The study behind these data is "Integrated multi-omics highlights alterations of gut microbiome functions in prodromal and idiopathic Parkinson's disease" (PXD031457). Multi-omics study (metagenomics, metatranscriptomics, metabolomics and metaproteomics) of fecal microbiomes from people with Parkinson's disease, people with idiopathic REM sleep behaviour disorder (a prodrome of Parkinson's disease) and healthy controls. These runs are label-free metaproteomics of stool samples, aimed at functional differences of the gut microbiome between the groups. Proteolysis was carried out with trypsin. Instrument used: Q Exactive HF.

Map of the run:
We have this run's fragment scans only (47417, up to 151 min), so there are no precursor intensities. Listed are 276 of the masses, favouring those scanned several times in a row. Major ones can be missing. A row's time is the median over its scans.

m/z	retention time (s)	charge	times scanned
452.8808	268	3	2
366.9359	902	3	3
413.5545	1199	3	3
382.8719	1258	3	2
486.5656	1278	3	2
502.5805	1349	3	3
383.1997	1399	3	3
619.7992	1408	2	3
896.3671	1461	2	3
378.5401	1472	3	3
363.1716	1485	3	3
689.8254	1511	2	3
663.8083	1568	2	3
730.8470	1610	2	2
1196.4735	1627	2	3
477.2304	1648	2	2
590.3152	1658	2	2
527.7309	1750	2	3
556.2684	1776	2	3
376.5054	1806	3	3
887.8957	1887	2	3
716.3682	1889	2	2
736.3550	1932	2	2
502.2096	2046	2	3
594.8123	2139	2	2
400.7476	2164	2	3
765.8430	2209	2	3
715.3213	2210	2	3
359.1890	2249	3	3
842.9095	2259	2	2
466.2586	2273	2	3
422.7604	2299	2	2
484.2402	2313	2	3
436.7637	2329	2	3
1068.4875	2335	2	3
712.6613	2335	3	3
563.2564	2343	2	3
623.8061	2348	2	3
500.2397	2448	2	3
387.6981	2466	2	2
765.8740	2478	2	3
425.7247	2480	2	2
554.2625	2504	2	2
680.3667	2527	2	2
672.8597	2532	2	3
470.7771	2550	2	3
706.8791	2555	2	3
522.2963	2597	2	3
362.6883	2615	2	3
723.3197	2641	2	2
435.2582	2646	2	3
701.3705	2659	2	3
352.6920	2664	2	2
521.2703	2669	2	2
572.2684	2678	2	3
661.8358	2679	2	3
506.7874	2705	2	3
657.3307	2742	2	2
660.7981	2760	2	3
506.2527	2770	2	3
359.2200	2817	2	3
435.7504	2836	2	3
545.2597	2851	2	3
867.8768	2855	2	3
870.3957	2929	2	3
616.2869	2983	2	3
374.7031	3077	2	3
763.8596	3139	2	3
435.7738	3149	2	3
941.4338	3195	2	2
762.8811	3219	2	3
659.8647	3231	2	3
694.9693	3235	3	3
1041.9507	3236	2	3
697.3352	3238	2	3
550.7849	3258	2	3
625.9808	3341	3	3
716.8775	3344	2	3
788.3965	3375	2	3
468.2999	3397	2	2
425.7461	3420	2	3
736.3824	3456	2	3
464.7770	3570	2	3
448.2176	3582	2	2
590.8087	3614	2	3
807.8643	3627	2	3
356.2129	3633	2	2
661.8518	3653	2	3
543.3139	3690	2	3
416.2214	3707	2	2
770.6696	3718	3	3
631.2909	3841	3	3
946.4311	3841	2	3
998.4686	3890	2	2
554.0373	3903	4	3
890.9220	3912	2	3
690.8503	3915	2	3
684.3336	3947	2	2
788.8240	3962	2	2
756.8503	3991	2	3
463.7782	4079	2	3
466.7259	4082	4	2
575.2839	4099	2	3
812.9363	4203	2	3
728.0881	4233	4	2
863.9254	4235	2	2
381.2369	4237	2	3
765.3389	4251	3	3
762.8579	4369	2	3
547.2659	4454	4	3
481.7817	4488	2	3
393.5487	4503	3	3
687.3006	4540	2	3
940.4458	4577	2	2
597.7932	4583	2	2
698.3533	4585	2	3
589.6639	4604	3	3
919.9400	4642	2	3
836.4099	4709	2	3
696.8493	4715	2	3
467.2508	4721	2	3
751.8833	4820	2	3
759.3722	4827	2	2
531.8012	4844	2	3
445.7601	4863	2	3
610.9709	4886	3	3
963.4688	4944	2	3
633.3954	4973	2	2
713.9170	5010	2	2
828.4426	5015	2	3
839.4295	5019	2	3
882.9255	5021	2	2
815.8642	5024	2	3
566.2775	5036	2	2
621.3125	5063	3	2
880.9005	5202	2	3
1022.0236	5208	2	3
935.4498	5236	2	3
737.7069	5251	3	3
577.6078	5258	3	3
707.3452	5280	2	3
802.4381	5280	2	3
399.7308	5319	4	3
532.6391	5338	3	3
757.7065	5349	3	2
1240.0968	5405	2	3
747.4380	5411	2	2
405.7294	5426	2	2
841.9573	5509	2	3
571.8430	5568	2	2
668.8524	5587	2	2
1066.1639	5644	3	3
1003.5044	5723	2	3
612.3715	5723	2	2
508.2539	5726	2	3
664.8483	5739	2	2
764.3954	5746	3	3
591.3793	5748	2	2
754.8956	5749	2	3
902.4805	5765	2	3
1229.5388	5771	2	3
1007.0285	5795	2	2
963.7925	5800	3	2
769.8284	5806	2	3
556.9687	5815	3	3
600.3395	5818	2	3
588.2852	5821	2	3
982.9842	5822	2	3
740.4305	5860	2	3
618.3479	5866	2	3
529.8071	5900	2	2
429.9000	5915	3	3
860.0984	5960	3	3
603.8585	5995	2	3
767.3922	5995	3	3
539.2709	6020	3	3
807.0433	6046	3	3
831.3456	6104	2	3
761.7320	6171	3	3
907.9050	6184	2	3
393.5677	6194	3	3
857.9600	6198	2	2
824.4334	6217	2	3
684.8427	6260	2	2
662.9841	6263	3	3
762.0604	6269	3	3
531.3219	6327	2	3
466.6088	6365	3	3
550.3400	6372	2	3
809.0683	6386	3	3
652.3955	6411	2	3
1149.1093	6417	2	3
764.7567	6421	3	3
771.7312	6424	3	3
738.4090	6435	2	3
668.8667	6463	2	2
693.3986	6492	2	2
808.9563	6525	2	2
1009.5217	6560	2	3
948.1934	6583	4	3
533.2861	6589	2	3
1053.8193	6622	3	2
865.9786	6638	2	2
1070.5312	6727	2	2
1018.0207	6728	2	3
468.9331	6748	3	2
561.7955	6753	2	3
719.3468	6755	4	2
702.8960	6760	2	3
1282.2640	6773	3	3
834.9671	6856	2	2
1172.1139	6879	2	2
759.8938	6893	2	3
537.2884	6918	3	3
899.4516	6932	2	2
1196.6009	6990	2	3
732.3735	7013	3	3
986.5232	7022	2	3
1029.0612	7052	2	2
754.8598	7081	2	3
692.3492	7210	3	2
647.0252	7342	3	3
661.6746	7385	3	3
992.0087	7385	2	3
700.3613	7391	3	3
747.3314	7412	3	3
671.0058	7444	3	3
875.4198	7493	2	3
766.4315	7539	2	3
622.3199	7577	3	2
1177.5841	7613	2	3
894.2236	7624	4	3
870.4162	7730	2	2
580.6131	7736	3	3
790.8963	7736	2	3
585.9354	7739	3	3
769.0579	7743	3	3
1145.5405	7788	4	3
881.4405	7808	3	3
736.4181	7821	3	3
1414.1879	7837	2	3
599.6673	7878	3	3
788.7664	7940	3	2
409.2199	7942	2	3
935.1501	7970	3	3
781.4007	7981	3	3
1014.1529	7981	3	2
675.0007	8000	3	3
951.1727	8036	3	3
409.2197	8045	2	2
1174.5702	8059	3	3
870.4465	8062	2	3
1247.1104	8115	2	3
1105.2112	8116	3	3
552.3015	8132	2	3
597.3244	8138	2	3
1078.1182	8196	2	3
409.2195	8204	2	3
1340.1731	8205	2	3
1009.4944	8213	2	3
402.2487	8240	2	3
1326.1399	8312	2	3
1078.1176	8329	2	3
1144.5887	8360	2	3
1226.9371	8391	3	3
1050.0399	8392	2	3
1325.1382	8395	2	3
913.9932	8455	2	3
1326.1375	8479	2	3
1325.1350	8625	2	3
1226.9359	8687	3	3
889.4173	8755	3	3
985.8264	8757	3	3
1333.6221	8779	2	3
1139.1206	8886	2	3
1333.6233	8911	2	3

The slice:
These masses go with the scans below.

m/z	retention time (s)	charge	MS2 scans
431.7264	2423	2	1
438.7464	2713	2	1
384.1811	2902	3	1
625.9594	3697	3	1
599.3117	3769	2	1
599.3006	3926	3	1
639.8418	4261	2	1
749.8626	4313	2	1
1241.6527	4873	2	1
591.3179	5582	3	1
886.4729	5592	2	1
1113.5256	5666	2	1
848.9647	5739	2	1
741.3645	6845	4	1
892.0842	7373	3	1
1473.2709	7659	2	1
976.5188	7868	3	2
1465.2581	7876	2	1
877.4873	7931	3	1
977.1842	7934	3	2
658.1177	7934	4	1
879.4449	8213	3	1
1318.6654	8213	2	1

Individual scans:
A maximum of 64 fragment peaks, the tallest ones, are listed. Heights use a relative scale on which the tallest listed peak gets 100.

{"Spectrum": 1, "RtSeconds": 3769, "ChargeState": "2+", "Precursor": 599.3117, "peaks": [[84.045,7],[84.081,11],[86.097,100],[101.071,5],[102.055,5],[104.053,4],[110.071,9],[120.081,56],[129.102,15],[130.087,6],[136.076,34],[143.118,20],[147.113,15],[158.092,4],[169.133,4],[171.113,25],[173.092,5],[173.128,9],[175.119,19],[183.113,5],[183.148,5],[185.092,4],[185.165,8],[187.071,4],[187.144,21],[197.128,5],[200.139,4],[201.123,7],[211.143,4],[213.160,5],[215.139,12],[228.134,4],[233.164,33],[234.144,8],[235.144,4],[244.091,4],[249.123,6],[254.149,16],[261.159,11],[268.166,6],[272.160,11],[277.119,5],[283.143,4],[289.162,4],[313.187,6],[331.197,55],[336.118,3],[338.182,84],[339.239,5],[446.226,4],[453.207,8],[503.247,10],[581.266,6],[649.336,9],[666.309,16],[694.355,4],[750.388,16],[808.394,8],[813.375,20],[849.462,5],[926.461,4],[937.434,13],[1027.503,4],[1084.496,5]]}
Rank 1: VATLFYGDPSK, probability 99%
Peaks accounted for: 84.081 = imm. K-NH3; 86.097 = imm. L/I; 120.081 = imm. F; 129.102 = y1-H2O; 130.087 = y1-NH3; 136.076 = imm. Y; 143.118 = a2; 147.113 = y1; 171.113 = b2; 173.092 = int AT; 185.092 = int PS; 187.144 = int TL-CO; 197.128 = int TL-H2O; 215.139 = int TL; 233.164 = int LF-CO; 234.144 = y2; 254.149 = b3-H2O; 261.159 = int LF; 272.160 = b3; 313.187 = y3-H2O; 331.197 = y3; 336.118 = int YGD; 446.226 = y4; 503.247 = y5; 666.309 = y6; 813.375 = y7; 926.461 = y8; 1027.503 = y9

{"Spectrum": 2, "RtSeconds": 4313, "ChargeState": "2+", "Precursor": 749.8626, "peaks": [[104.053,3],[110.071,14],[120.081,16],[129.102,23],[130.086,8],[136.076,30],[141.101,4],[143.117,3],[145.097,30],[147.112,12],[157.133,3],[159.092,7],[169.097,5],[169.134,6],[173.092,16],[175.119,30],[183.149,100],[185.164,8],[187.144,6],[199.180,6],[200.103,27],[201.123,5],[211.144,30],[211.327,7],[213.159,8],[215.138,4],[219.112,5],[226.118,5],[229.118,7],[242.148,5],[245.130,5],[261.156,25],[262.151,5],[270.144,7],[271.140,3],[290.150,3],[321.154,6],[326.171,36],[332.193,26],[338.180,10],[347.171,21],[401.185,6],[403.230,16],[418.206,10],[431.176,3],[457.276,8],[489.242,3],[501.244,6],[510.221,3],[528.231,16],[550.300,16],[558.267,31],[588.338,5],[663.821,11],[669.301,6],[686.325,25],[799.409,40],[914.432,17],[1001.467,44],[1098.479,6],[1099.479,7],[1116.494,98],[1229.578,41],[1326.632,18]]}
Rank 1: TAPLN(deam)SDLQGYYR, probability 99%
Peaks accounted for: 136.076 = imm. Y; 141.101 = int AP-CO; 145.097 = a2; 169.097 = int AP; 173.092 = b2; 175.119 = y1; 183.149 = int PL-CO; 201.123 = int LN(deam)-CO; 211.144 = int PL; 229.118 = int LN(deam); 242.148 = a3; 270.144 = b3; 321.154 = y2-NH3; 326.171 = int PLN(deam); 338.180 = y2; 431.176 = int LN(deam)SD; 501.244 = y3; 528.231 = int PLN(deam)SD; 558.267 = y4; 663.821 = y11++; 669.301 = y5-NH3; 686.325 = y5; 799.409 = y6; 914.432 = y7; 1001.467 = y8; 1098.479 = y9-H2O; 1099.479 = y9-H2O isotope; 1116.494 = y9; 1229.578 = y10; 1326.632 = y11

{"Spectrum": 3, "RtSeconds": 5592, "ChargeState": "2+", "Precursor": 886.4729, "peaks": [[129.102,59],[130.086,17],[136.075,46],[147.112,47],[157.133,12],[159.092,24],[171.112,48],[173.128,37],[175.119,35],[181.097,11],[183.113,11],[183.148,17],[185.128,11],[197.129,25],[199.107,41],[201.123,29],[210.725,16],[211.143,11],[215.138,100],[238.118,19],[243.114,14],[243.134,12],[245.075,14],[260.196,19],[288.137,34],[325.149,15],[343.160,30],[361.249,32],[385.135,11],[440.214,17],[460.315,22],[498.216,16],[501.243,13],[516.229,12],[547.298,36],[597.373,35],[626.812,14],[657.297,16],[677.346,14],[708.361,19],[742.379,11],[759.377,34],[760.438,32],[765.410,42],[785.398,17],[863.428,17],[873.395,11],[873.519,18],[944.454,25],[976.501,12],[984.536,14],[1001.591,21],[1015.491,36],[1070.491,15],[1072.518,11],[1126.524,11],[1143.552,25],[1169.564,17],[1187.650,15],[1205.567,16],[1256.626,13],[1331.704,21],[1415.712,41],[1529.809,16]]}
Rank 1: EIPTGSWQLYHVTLK, probability 99%
Peaks accounted for: 129.102 = y1-H2O; 130.086 = y1-NH3; 136.075 = imm. Y; 147.112 = y1; 159.092 = imm. W; 215.138 = a2; 243.134 = b2; 260.196 = y2; 343.160 = int PTGS; 361.249 = y3; 460.315 = y4; 501.243 = int YHVT; 597.373 = y5; 657.297 = int PTGSWQ; 708.361 = y12-NH3++; 760.438 = y6; 765.410 = y13++; 873.519 = y7; 984.536 = y8-NH3; 1001.591 = y8; 1187.650 = y9; 1331.704 = y11; 1415.712 = y12-NH3; 1529.809 = y13

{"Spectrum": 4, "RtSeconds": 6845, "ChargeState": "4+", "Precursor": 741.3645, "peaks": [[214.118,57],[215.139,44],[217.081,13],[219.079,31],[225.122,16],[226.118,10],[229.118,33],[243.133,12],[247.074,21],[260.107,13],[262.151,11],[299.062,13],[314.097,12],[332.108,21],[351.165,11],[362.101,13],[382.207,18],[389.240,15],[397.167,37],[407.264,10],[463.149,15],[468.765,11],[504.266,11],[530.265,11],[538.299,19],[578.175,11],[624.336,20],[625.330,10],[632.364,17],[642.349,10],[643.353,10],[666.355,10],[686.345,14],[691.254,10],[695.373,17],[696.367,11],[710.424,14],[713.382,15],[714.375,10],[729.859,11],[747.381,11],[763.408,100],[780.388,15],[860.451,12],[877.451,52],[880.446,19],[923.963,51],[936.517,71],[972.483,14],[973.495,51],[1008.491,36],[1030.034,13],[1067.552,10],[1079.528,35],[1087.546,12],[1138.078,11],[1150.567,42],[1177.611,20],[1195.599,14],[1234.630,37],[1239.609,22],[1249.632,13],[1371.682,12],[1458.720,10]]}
Rank 1: GGVLDMDTDIVSSITSHGPGYLDKDLEK, probability 99%
Peaks accounted for: 214.118 = b3; 314.097 = int DTD-H2O; 332.108 = int DTD; 362.101 = int DMD; 389.240 = y3; 463.149 = int DMDT; 504.266 = y4; 632.364 = y5; 686.345 = y12++; 729.859 = y13++; 747.381 = y6; 780.388 = y14++; 880.446 = y16++; 923.963 = y17++; 973.495 = y18++; 1030.034 = y19++; 1087.546 = y20++; 1138.078 = y21++; 1177.611 = y10; 1195.599 = y22++; 1234.630 = y11; 1371.682 = y12; 1458.720 = y13

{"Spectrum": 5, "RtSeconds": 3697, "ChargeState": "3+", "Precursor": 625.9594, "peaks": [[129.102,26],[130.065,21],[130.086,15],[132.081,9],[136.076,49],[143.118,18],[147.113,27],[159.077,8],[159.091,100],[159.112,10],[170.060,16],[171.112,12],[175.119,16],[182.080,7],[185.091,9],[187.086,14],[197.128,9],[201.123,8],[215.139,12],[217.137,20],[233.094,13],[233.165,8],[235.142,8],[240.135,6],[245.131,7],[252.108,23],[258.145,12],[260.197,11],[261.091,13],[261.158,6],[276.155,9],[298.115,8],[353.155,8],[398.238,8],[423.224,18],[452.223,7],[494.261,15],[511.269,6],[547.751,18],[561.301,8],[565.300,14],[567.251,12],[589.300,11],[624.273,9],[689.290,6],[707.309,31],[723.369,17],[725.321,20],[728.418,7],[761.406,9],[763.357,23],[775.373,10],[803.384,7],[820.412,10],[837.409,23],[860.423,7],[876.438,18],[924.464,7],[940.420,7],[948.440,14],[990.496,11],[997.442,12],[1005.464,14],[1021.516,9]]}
Rank 1: HNTVDGTWQNGTAAFEK, probability 99%
Peaks accounted for: 129.102 = y1-H2O; 130.086 = y1-NH3; 147.113 = y1; 159.077 = int GT; 159.091 = imm. W; 201.123 = int TV; 252.108 = b2; 258.145 = y2-H2O; 276.155 = y2; 353.155 = b3; 423.224 = y3; 452.223 = b4; 494.261 = y4; 565.300 = y5; 567.251 = b5; 624.273 = b6; 707.309 = b7-H2O; 723.369 = y7; 725.321 = b7; 837.409 = y8; 948.440 = y9-NH3

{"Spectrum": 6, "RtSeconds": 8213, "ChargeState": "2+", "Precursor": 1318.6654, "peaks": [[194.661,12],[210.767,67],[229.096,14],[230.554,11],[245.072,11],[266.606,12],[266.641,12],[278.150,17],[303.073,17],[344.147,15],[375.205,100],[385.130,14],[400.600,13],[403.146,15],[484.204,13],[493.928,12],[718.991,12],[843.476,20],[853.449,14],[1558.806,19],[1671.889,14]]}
Rank 1: SADEVYEAVISDLESAIGLNALPMK isolated at M+1, probability 90%
Peaks accounted for: 278.150 = y2; 375.205 = y3; 385.130 = b4-H2O; 403.146 = b4; 484.204 = b5-H2O; 843.476 = y8; 1558.806 = y15; 1671.889 = y16

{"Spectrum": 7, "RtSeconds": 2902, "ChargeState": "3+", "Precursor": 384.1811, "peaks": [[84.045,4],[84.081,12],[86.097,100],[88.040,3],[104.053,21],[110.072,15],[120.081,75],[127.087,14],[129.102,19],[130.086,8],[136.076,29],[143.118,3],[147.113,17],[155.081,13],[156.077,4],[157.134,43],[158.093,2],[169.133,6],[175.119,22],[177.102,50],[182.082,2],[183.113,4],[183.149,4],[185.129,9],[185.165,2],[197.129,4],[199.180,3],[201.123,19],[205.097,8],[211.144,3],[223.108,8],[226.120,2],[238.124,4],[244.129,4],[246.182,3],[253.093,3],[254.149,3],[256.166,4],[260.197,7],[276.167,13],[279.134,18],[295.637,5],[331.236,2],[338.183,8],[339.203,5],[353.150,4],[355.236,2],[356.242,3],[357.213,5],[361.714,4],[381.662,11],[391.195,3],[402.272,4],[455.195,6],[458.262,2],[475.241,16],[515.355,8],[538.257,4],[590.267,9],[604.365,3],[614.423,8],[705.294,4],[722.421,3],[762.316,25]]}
Rank 1: ALGFGDDHYR, probability 99%
Peaks accounted for: 86.097 = imm. L/I; 88.040 = imm. D; 110.072 = imm. H; 120.081 = imm. F; 136.076 = imm. Y; 157.134 = a2; 158.093 = y1-NH3; 175.119 = y1; 177.102 = int GF-CO; 185.129 = b2; 205.097 = int GF; 238.124 = y3++; 253.093 = int DH; 295.637 = y4++; 338.183 = y2; 353.150 = y5++; 381.662 = y6++; 455.195 = y7++; 475.241 = y3; 590.267 = y4; 705.294 = y5; 762.316 = y6

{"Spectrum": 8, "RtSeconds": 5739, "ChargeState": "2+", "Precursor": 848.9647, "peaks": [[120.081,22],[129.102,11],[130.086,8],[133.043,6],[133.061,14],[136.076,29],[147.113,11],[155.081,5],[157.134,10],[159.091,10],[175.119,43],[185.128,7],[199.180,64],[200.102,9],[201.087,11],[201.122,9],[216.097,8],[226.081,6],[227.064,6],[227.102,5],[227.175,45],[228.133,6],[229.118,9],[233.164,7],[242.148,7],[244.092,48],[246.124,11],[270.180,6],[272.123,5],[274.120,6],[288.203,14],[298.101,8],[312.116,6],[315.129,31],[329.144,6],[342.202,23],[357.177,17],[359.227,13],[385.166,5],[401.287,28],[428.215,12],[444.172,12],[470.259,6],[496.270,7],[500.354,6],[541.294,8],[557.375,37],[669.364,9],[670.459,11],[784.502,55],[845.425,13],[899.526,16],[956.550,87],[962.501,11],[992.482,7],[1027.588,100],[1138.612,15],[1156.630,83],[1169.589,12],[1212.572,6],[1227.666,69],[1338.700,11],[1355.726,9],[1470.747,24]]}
Rank 1: unassigned

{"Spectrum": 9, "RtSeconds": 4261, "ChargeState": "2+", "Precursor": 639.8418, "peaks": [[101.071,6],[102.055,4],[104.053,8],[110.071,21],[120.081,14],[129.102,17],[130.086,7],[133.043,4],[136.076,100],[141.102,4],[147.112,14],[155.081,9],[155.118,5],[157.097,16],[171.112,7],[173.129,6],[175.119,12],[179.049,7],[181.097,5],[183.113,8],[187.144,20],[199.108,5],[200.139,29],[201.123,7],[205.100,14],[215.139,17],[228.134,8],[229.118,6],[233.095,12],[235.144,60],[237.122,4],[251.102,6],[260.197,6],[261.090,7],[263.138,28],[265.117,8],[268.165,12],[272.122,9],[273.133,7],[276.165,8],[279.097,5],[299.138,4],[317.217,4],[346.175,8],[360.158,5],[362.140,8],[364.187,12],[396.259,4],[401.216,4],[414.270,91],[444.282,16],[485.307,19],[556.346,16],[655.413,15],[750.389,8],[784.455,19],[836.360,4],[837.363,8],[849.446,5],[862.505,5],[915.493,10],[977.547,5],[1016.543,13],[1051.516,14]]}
Rank 1: VYTMEVAAPGLK, probability 99%
Peaks accounted for: 102.055 = imm. E; 104.053 = imm. M; 129.102 = y1-H2O; 130.086 = y1-NH3; 136.076 = imm. Y; 147.112 = y1; 155.081 = int PG; 171.112 = int VA; 201.123 = int EV-CO; 205.100 = int TM-CO; 229.118 = int EV; 233.095 = int TM; 235.144 = a2; 237.122 = int YT-CO; 260.197 = y2; 261.090 = int ME; 263.138 = b2; 265.117 = int YT; 268.165 = int PGL; 317.217 = y3; 346.175 = b3-H2O; 360.158 = int MEV; 362.140 = int TME; 364.187 = b3; 396.259 = y4-H2O; 414.270 = y4; 485.307 = y5; 556.346 = y6; 655.413 = y7; 784.455 = y8; 915.493 = y9; 1016.543 = y10

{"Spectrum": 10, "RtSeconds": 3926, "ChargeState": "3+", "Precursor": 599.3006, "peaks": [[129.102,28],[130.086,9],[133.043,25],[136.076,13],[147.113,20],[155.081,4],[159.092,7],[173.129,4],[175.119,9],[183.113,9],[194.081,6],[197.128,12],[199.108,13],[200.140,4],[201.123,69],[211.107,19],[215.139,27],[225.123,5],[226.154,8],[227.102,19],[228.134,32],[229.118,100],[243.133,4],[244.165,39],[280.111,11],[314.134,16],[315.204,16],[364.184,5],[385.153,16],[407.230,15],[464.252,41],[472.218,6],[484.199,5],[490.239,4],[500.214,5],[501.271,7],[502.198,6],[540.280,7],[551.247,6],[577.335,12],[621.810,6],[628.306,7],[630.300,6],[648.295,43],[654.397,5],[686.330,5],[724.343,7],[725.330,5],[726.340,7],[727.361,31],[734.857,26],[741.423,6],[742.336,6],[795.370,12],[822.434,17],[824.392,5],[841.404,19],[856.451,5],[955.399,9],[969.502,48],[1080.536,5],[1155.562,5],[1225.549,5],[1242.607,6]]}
Rank 1: VEVPESWKNPEADAPK, probability 99%
Peaks accounted for: 129.102 = y1-H2O; 130.086 = y1-NH3; 147.113 = y1; 159.092 = imm. W; 197.128 = int VP; 199.108 = int PE-CO; 201.123 = a2; 211.107 = b2-H2O; 226.154 = y2-H2O; 227.102 = int PE; 229.118 = b2; 244.165 = y2; 314.134 = int PES; 315.204 = y3; 364.184 = y7++; 407.230 = b4-H2O; 490.239 = y13+++; 500.214 = int PESW; 501.271 = y5; 621.810 = y11++; 628.306 = int PESWK; 686.330 = y12++; 726.340 = y13-NH3++; 727.361 = y7; 734.857 = y13++; 841.404 = y8; 969.502 = y9; 1242.607 = y11

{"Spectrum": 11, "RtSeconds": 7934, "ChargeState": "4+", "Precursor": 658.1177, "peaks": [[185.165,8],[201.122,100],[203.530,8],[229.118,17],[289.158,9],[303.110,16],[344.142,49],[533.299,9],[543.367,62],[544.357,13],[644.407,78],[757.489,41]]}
Rank 1: DLDLSTVADEAKPYVAAILTGVVIR, probability 60%
Peaks accounted for: 201.122 = a2; 229.118 = b2; 344.142 = b3; 543.367 = y5; 644.407 = y6; 757.489 = y7

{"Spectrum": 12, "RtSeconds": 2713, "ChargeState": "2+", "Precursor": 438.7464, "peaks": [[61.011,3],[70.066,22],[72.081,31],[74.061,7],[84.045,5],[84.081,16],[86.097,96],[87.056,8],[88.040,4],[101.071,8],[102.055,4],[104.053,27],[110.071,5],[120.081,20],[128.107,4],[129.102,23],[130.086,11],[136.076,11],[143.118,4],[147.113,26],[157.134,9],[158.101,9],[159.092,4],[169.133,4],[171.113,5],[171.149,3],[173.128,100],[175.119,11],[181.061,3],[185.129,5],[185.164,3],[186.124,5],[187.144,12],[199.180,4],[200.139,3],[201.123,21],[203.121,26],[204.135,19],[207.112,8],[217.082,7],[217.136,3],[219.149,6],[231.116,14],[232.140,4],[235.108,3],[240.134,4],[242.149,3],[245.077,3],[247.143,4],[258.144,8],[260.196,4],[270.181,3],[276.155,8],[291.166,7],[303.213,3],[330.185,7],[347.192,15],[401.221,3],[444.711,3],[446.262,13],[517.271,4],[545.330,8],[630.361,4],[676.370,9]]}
Rank 1: SLMVVAEK, probability 99%
Peaks accounted for: 72.081 = imm. V; 84.045 = imm. E-H2O; 84.081 = imm. K-NH3; 86.097 = imm. L/I; 102.055 = imm. E; 104.053 = imm. M; 129.102 = y1-H2O; 130.086 = y1-NH3; 143.118 = int VA-CO; 147.113 = y1; 171.113 = int VA; 173.128 = a2; 201.123 = b2; 203.121 = int MV-CO; 231.116 = int MV; 258.144 = y2-H2O; 270.181 = int VVA; 276.155 = y2; 330.185 = int MVV; 347.192 = y3; 401.221 = int MVVA; 446.262 = y4; 545.330 = y5; 676.370 = y6

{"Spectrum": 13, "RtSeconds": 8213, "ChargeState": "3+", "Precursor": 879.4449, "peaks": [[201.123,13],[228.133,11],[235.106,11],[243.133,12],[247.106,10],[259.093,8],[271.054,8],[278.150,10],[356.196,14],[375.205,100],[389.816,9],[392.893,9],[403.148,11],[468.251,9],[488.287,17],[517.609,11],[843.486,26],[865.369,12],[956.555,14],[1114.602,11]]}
Rank 1: SADEVYEAVISDLESAIGLNALPMK isolated at M+1, probability 90%
Peaks accounted for: 201.123 = int IS; 228.133 = int LN; 243.133 = int LE; 278.150 = y2; 375.205 = y3; 403.148 = b4; 488.287 = y4; 843.486 = y8; 865.369 = b8; 956.555 = y9

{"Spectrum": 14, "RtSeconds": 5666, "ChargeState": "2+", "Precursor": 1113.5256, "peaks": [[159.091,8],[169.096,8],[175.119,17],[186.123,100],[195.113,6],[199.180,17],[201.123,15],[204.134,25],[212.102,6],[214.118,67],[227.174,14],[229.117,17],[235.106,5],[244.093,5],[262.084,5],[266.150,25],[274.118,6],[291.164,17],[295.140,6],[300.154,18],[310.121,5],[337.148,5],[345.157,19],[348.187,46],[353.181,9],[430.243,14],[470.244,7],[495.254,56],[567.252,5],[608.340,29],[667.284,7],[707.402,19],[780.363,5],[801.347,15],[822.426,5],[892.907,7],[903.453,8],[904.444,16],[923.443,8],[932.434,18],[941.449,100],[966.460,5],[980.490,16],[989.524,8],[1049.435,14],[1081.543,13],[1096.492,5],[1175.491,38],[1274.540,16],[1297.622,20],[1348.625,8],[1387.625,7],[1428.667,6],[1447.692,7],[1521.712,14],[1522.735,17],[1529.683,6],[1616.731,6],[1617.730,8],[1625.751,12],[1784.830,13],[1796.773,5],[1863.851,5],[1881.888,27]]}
Rank 1: NVMPPASTMSETGTDVLFGSGK, probability 99%
Peaks accounted for: 169.096 = int PA; 186.123 = a2; 195.113 = int PP; 204.134 = y2; 214.118 = b2; 266.150 = int PPA; 291.164 = y3; 345.157 = b3; 348.187 = y4; 353.181 = int PPAS; 495.254 = y5; 608.340 = y6; 707.402 = y7; 780.363 = b8-H2O; 822.426 = y8; 892.907 = y18++; 932.434 = y19-H2O++; 941.449 = y19++; 980.490 = y10; 1081.543 = y11; 1297.622 = y13; 1428.667 = y14; 1616.731 = y16; 1617.730 = y16 isotope; 1784.830 = y18; 1863.851 = y19-H2O; 1881.888 = y19

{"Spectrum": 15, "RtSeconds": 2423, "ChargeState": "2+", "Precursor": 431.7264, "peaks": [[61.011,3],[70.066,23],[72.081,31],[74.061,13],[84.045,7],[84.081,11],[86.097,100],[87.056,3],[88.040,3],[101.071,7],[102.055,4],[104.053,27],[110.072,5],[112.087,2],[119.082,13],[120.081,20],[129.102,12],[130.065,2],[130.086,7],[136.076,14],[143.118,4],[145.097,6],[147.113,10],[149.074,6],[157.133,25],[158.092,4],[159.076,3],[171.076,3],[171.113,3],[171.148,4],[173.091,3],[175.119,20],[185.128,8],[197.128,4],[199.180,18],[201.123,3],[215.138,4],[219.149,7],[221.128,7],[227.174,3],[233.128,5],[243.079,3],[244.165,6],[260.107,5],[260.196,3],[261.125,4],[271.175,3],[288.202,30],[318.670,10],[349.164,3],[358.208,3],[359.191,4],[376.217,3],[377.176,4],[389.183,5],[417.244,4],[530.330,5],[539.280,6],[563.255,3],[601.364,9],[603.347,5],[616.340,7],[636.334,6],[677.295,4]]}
Rank 1: TC(cam)AIELR, probability 85%
Peaks accounted for: 74.061 = a1; 84.045 = imm. E-H2O; 86.097 = imm. L/I; 102.055 = imm. E; 112.087 = imm. R-NH3; 158.092 = y1-NH3; 175.119 = y1; 271.175 = y2-NH3; 288.202 = y2; 417.244 = y3; 530.330 = y4; 601.364 = y5

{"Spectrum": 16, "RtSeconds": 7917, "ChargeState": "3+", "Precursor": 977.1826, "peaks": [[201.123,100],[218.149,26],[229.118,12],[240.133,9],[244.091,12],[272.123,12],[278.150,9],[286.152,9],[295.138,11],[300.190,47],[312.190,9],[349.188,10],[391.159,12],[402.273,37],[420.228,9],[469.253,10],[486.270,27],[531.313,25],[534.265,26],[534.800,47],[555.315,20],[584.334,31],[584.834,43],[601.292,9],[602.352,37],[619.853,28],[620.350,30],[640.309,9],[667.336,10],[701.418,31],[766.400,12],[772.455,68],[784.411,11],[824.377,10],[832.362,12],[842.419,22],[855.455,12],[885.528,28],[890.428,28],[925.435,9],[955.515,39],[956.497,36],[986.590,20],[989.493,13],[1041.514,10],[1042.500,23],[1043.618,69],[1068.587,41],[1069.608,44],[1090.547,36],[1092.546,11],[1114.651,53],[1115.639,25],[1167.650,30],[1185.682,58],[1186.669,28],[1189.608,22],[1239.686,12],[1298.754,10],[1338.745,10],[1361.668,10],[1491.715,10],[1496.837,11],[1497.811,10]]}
Rank 1: TVVWN(deam)GPMGVFENPTLAAGTLAVAEALAK isolated at M+1, probability 80%; TVVWNGPMGVFENPTLAAGTLAVAEALAK isolated at M+2, probability 5%
The 1 Da shift has two readings: isotope or deamidation.
Peaks accounted for (best match): 201.123 = b2; 218.149 = y2; 244.091 = int EN; 272.123 = int AEA; 286.152 = int VW; 300.190 = b3; 312.190 = int PTL; 391.159 = int FEN; 402.273 = y4; 486.270 = b4; 531.313 = y5; 584.334 = y6-H2O; 584.834 = y13-NH3++; 601.292 = b5; 602.352 = y6; 640.309 = b6-H2O; 701.418 = y7; 772.455 = y8; 885.528 = y9; 925.435 = b9-H2O; 986.590 = y10; 1042.500 = b10; 1043.618 = y11; 1114.651 = y12; 1167.650 = y13-H2O; 1185.682 = y13; 1298.754 = y14

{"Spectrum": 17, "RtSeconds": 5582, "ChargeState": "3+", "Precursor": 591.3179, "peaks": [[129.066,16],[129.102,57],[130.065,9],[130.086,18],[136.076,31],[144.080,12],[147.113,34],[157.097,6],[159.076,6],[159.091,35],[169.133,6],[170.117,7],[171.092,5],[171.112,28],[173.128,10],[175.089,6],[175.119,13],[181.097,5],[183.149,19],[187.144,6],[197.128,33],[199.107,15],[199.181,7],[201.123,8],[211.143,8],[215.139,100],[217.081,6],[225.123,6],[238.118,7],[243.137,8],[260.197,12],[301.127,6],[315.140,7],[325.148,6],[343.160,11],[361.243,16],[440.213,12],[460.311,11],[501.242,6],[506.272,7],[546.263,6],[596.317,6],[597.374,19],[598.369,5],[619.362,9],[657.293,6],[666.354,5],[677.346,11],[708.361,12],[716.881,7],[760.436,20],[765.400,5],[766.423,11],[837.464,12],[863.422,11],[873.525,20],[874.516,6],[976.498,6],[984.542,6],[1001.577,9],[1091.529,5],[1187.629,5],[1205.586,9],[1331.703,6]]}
Same neutral mass as scan 3, in a different charge state and at about the same time. Shared peaks include scan 3's y3, y4, y5, y6, y7, y8, y11 and y13++.
Rank 1: EIPTGSWQLYHVTLK, probability 99%
Peaks accounted for: 129.102 = y1-H2O; 130.086 = y1-NH3; 136.076 = imm. Y; 147.113 = y1; 159.076 = int TG; 159.091 = imm. W; 171.112 = int PT-CO; 173.128 = int VT-CO; 181.097 = int PT-H2O; 183.149 = int IP-CO; 199.107 = int PT; 201.123 = int VT; 211.143 = int IP; 215.139 = a2; 225.123 = b2-H2O; 243.137 = b2; 260.197 = y2; 301.127 = int YH; 343.160 = int PTGS; 361.243 = y3; 460.311 = y4; 501.242 = int YHVT; 597.374 = y5; 666.354 = y11++; 708.361 = y12-NH3++; 716.881 = y12++; 760.436 = y6; 765.400 = y13++; 873.525 = y7; 984.542 = y8-NH3; 1001.577 = y8; 1331.703 = y11

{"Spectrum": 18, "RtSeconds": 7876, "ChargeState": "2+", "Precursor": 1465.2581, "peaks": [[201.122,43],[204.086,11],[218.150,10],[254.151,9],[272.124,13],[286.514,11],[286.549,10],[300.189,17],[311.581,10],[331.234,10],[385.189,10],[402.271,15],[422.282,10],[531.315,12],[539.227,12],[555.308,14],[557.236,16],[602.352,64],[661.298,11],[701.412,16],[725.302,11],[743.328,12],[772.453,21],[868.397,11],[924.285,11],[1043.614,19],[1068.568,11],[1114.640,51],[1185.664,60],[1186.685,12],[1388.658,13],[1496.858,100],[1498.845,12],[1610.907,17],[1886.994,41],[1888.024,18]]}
Rank 1: TVVWN(deam)GPMGVFENPTLAAGTLAVAEALAK isolated at M+1, probability 90%
Peaks accounted for: 201.122 = b2; 218.150 = y2; 272.124 = int AEA; 300.189 = b3; 331.234 = y3; 385.189 = int PMGV; 402.271 = y4; 531.315 = y5; 602.352 = y6; 661.298 = int PMGVFE; 701.412 = y7; 772.453 = y8; 868.397 = b8-H2O; 1043.614 = y11; 1114.640 = y12; 1185.664 = y13; 1496.858 = y16; 1610.907 = y17; 1886.994 = y19

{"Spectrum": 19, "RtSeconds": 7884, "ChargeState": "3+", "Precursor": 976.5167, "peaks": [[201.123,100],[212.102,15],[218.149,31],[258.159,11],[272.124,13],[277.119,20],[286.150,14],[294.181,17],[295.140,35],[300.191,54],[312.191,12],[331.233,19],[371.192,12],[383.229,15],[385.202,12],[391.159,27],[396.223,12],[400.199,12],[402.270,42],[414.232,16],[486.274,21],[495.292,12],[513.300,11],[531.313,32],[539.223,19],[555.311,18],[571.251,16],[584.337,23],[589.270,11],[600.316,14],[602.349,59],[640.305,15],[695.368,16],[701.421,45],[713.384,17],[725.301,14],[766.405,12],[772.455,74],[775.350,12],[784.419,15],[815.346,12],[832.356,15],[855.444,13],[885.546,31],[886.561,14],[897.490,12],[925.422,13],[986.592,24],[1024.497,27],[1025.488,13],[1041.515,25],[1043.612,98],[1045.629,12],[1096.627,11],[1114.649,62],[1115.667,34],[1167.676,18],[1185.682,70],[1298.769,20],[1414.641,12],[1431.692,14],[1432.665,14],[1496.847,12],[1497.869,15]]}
Rank 1: TVVWNGPMGVFENPTLAAGTLAVAEALAK, probability 99%
Peaks accounted for: 201.123 = b2; 212.102 = int NP; 218.149 = y2; 272.124 = int AEA; 277.119 = int FE; 294.181 = int PTL-H2O; 300.191 = b3; 312.191 = int PTL; 331.233 = y3; 371.192 = int AVAE; 383.229 = int PTLA; 391.159 = int FEN; 400.199 = int VWN; 402.270 = y4; 486.274 = b4; 513.300 = y5-H2O; 531.313 = y5; 584.337 = y6-H2O; 600.316 = b5; 602.349 = y6; 640.305 = b6-NH3; 701.421 = y7; 772.455 = y8; 885.546 = y9; 925.422 = b9-NH3; 986.592 = y10; 1024.497 = b10-NH3; 1041.515 = b10; 1043.612 = y11; 1096.627 = y12-H2O; 1114.649 = y12; 1167.676 = y13-H2O; 1185.682 = y13; 1298.769 = y14; 1414.641 = b13-NH3; 1431.692 = b13; 1496.847 = y16

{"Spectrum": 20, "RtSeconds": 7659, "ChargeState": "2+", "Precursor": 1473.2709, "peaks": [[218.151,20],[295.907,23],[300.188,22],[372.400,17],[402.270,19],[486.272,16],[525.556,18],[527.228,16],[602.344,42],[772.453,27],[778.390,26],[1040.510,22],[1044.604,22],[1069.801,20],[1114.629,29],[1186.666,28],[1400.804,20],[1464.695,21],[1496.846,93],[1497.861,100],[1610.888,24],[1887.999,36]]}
Rank 1: TVVWNGPM(ox)GVFENPTLAAGTLAVAEALAK isolated at M+2, probability 80%; TVVWNGP(ox)MGVFENPTLAAGTLAVAEALAK isolated at M+2, probability 5%
Positional isomers that this scan does not fully resolve.
Peaks accounted for (best match): 218.151 = y2; 300.188 = b3; 402.270 = y4; 486.272 = b4; 602.344 = y6; 772.453 = y8; 1114.629 = y12; 1496.846 = y16; 1497.861 = y16 isotope; 1610.888 = y17

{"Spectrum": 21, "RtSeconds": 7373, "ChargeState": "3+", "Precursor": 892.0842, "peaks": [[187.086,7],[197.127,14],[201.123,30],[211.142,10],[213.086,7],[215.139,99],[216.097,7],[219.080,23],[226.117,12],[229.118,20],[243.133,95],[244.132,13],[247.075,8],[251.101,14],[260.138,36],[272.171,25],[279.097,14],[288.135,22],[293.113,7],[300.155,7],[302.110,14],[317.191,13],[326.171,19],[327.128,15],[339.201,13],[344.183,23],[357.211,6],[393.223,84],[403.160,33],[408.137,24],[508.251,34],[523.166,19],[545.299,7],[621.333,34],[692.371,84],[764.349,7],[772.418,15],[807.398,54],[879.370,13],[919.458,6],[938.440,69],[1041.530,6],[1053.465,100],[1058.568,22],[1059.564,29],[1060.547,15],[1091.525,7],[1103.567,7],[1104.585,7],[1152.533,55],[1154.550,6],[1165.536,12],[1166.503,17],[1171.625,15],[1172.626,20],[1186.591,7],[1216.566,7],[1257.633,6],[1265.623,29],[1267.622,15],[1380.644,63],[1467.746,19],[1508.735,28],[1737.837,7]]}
Rank 1: IETWDYEDLKDMADLEAIAEFR isolated at M+1, probability 55%
Peaks accounted for: 215.139 = a2; 226.117 = y3++; 243.133 = b2; 300.155 = int ADL; 326.171 = b3-H2O; 344.183 = b3; 357.211 = int DLK; 403.160 = int TWD; 408.137 = int DYE; 523.166 = int DYED; 1165.536 = y19++; 1265.623 = y11; 1380.644 = y12; 1508.735 = y13

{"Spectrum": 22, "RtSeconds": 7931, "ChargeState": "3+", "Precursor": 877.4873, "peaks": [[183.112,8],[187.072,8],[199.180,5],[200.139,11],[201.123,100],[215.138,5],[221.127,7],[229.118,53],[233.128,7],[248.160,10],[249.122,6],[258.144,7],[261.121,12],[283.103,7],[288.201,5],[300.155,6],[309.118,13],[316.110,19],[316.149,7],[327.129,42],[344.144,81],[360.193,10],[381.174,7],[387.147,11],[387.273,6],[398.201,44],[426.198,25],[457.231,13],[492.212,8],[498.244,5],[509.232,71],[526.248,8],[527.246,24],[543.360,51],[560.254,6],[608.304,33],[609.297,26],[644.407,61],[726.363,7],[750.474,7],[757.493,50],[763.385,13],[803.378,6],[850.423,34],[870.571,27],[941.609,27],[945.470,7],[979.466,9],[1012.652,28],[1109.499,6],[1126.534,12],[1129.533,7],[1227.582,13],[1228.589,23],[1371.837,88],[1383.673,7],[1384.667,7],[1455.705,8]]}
Rank 1: DLDLSTVADEAKPYVAAILTGVVIR isolated at M+1, probability 99%
Peaks accounted for: 187.072 = int AD; 200.139 = int AK; 201.123 = a2; 215.138 = int LT; 229.118 = b2; 233.128 = int PY-CO; 258.144 = int TGV; 261.121 = int PY; 288.201 = y2; 316.110 = int ADE; 316.149 = a3; 344.144 = b3; 360.193 = int PYV; 387.273 = y3; 457.231 = b4; 526.248 = b5-H2O; 543.360 = y5; 644.407 = y6; 726.363 = b7-H2O; 750.474 = y14++; 757.493 = y7; 870.571 = y8; 941.609 = y9; 1012.652 = y10; 1371.837 = y13

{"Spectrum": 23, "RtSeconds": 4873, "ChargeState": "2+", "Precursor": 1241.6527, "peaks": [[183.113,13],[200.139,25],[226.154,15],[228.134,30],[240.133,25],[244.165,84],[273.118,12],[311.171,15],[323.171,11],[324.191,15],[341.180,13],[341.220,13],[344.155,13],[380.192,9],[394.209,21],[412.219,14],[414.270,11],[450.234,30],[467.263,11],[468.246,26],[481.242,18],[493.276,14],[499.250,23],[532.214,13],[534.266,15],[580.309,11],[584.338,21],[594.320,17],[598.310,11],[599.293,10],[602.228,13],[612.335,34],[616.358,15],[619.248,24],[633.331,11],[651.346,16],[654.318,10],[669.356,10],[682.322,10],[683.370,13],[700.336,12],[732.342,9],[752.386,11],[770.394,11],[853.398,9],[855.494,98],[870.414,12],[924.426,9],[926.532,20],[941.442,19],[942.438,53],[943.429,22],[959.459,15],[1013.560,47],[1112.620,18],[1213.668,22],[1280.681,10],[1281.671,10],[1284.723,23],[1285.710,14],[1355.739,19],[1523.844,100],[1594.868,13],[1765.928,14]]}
Rank 1: QVLSGMTGNAPAAATVSAPAATTGIPK, probability 99%
Peaks accounted for: 200.139 = a2; 226.154 = y2-H2O; 228.134 = b2; 240.133 = int APA; 244.165 = y2; 273.118 = int TGN; 311.171 = int APAA; 324.191 = b3-NH3; 341.180 = int PAAT; 341.220 = b3; 344.155 = int TGNA; 412.219 = int PAAAT; 414.270 = y4; 467.263 = b5-H2O; 468.246 = b5-NH3; 499.250 = int PAATTG; 598.310 = b6-H2O; 599.293 = b6-NH3; 616.358 = y6; 700.336 = b7-NH3; 855.494 = y9; 870.414 = b9-H2O; 926.532 = y10; 941.442 = b10-H2O; 942.438 = b10-NH3; 959.459 = b10; 1013.560 = y11; 1112.620 = y12; 1213.668 = y13; 1284.723 = y14; 1355.739 = y15; 1523.844 = y17; 1594.868 = y18; 1765.928 = y20

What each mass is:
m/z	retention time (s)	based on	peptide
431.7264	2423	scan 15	TC(cam)AIELR
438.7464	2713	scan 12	SLMVVAEK
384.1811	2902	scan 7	ALGFGDDHYR
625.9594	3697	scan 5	HNTVDGTWQNGTAAFEK
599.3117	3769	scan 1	VATLFYGDPSK
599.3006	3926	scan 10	VEVPESWKNPEADAPK
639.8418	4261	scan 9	VYTMEVAAPGLK
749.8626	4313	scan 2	TAPLN(deam)SDLQGYYR
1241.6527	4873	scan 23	QVLSGMTGNAPAAATVSAPAATTGIPK
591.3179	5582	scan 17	EIPTGSWQLYHVTLK
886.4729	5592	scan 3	EIPTGSWQLYHVTLK
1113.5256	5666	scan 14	NVMPPASTMSETGTDVLFGSGK
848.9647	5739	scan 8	not assigned
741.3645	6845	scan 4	GGVLDMDTDIVSSITSHGPGYLDKDLEK
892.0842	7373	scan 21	IETWDYEDLKDMADLEAIAEFR isolated at M+1 (uncertain)
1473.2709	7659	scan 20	TVVWNGPM(ox)GVFENPTLAAGTLAVAEALAK isolated at M+2 (site uncertain)
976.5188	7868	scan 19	TVVWNGPMGVFENPTLAAGTLAVAEALAK
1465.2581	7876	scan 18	TVVWN(deam)GPMGVFENPTLAAGTLAVAEALAK isolated at M+1
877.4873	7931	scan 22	DLDLSTVADEAKPYVAAILTGVVIR isolated at M+1
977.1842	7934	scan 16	TVVWN(deam)GPMGVFENPTLAAGTLAVAEALAK isolated at M+1 (uncertain)
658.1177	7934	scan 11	DLDLSTVADEAKPYVAAILTGVVIR (uncertain)
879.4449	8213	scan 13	SADEVYEAVISDLESAIGLNALPMK isolated at M+1
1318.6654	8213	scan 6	SADEVYEAVISDLESAIGLNALPMK isolated at M+1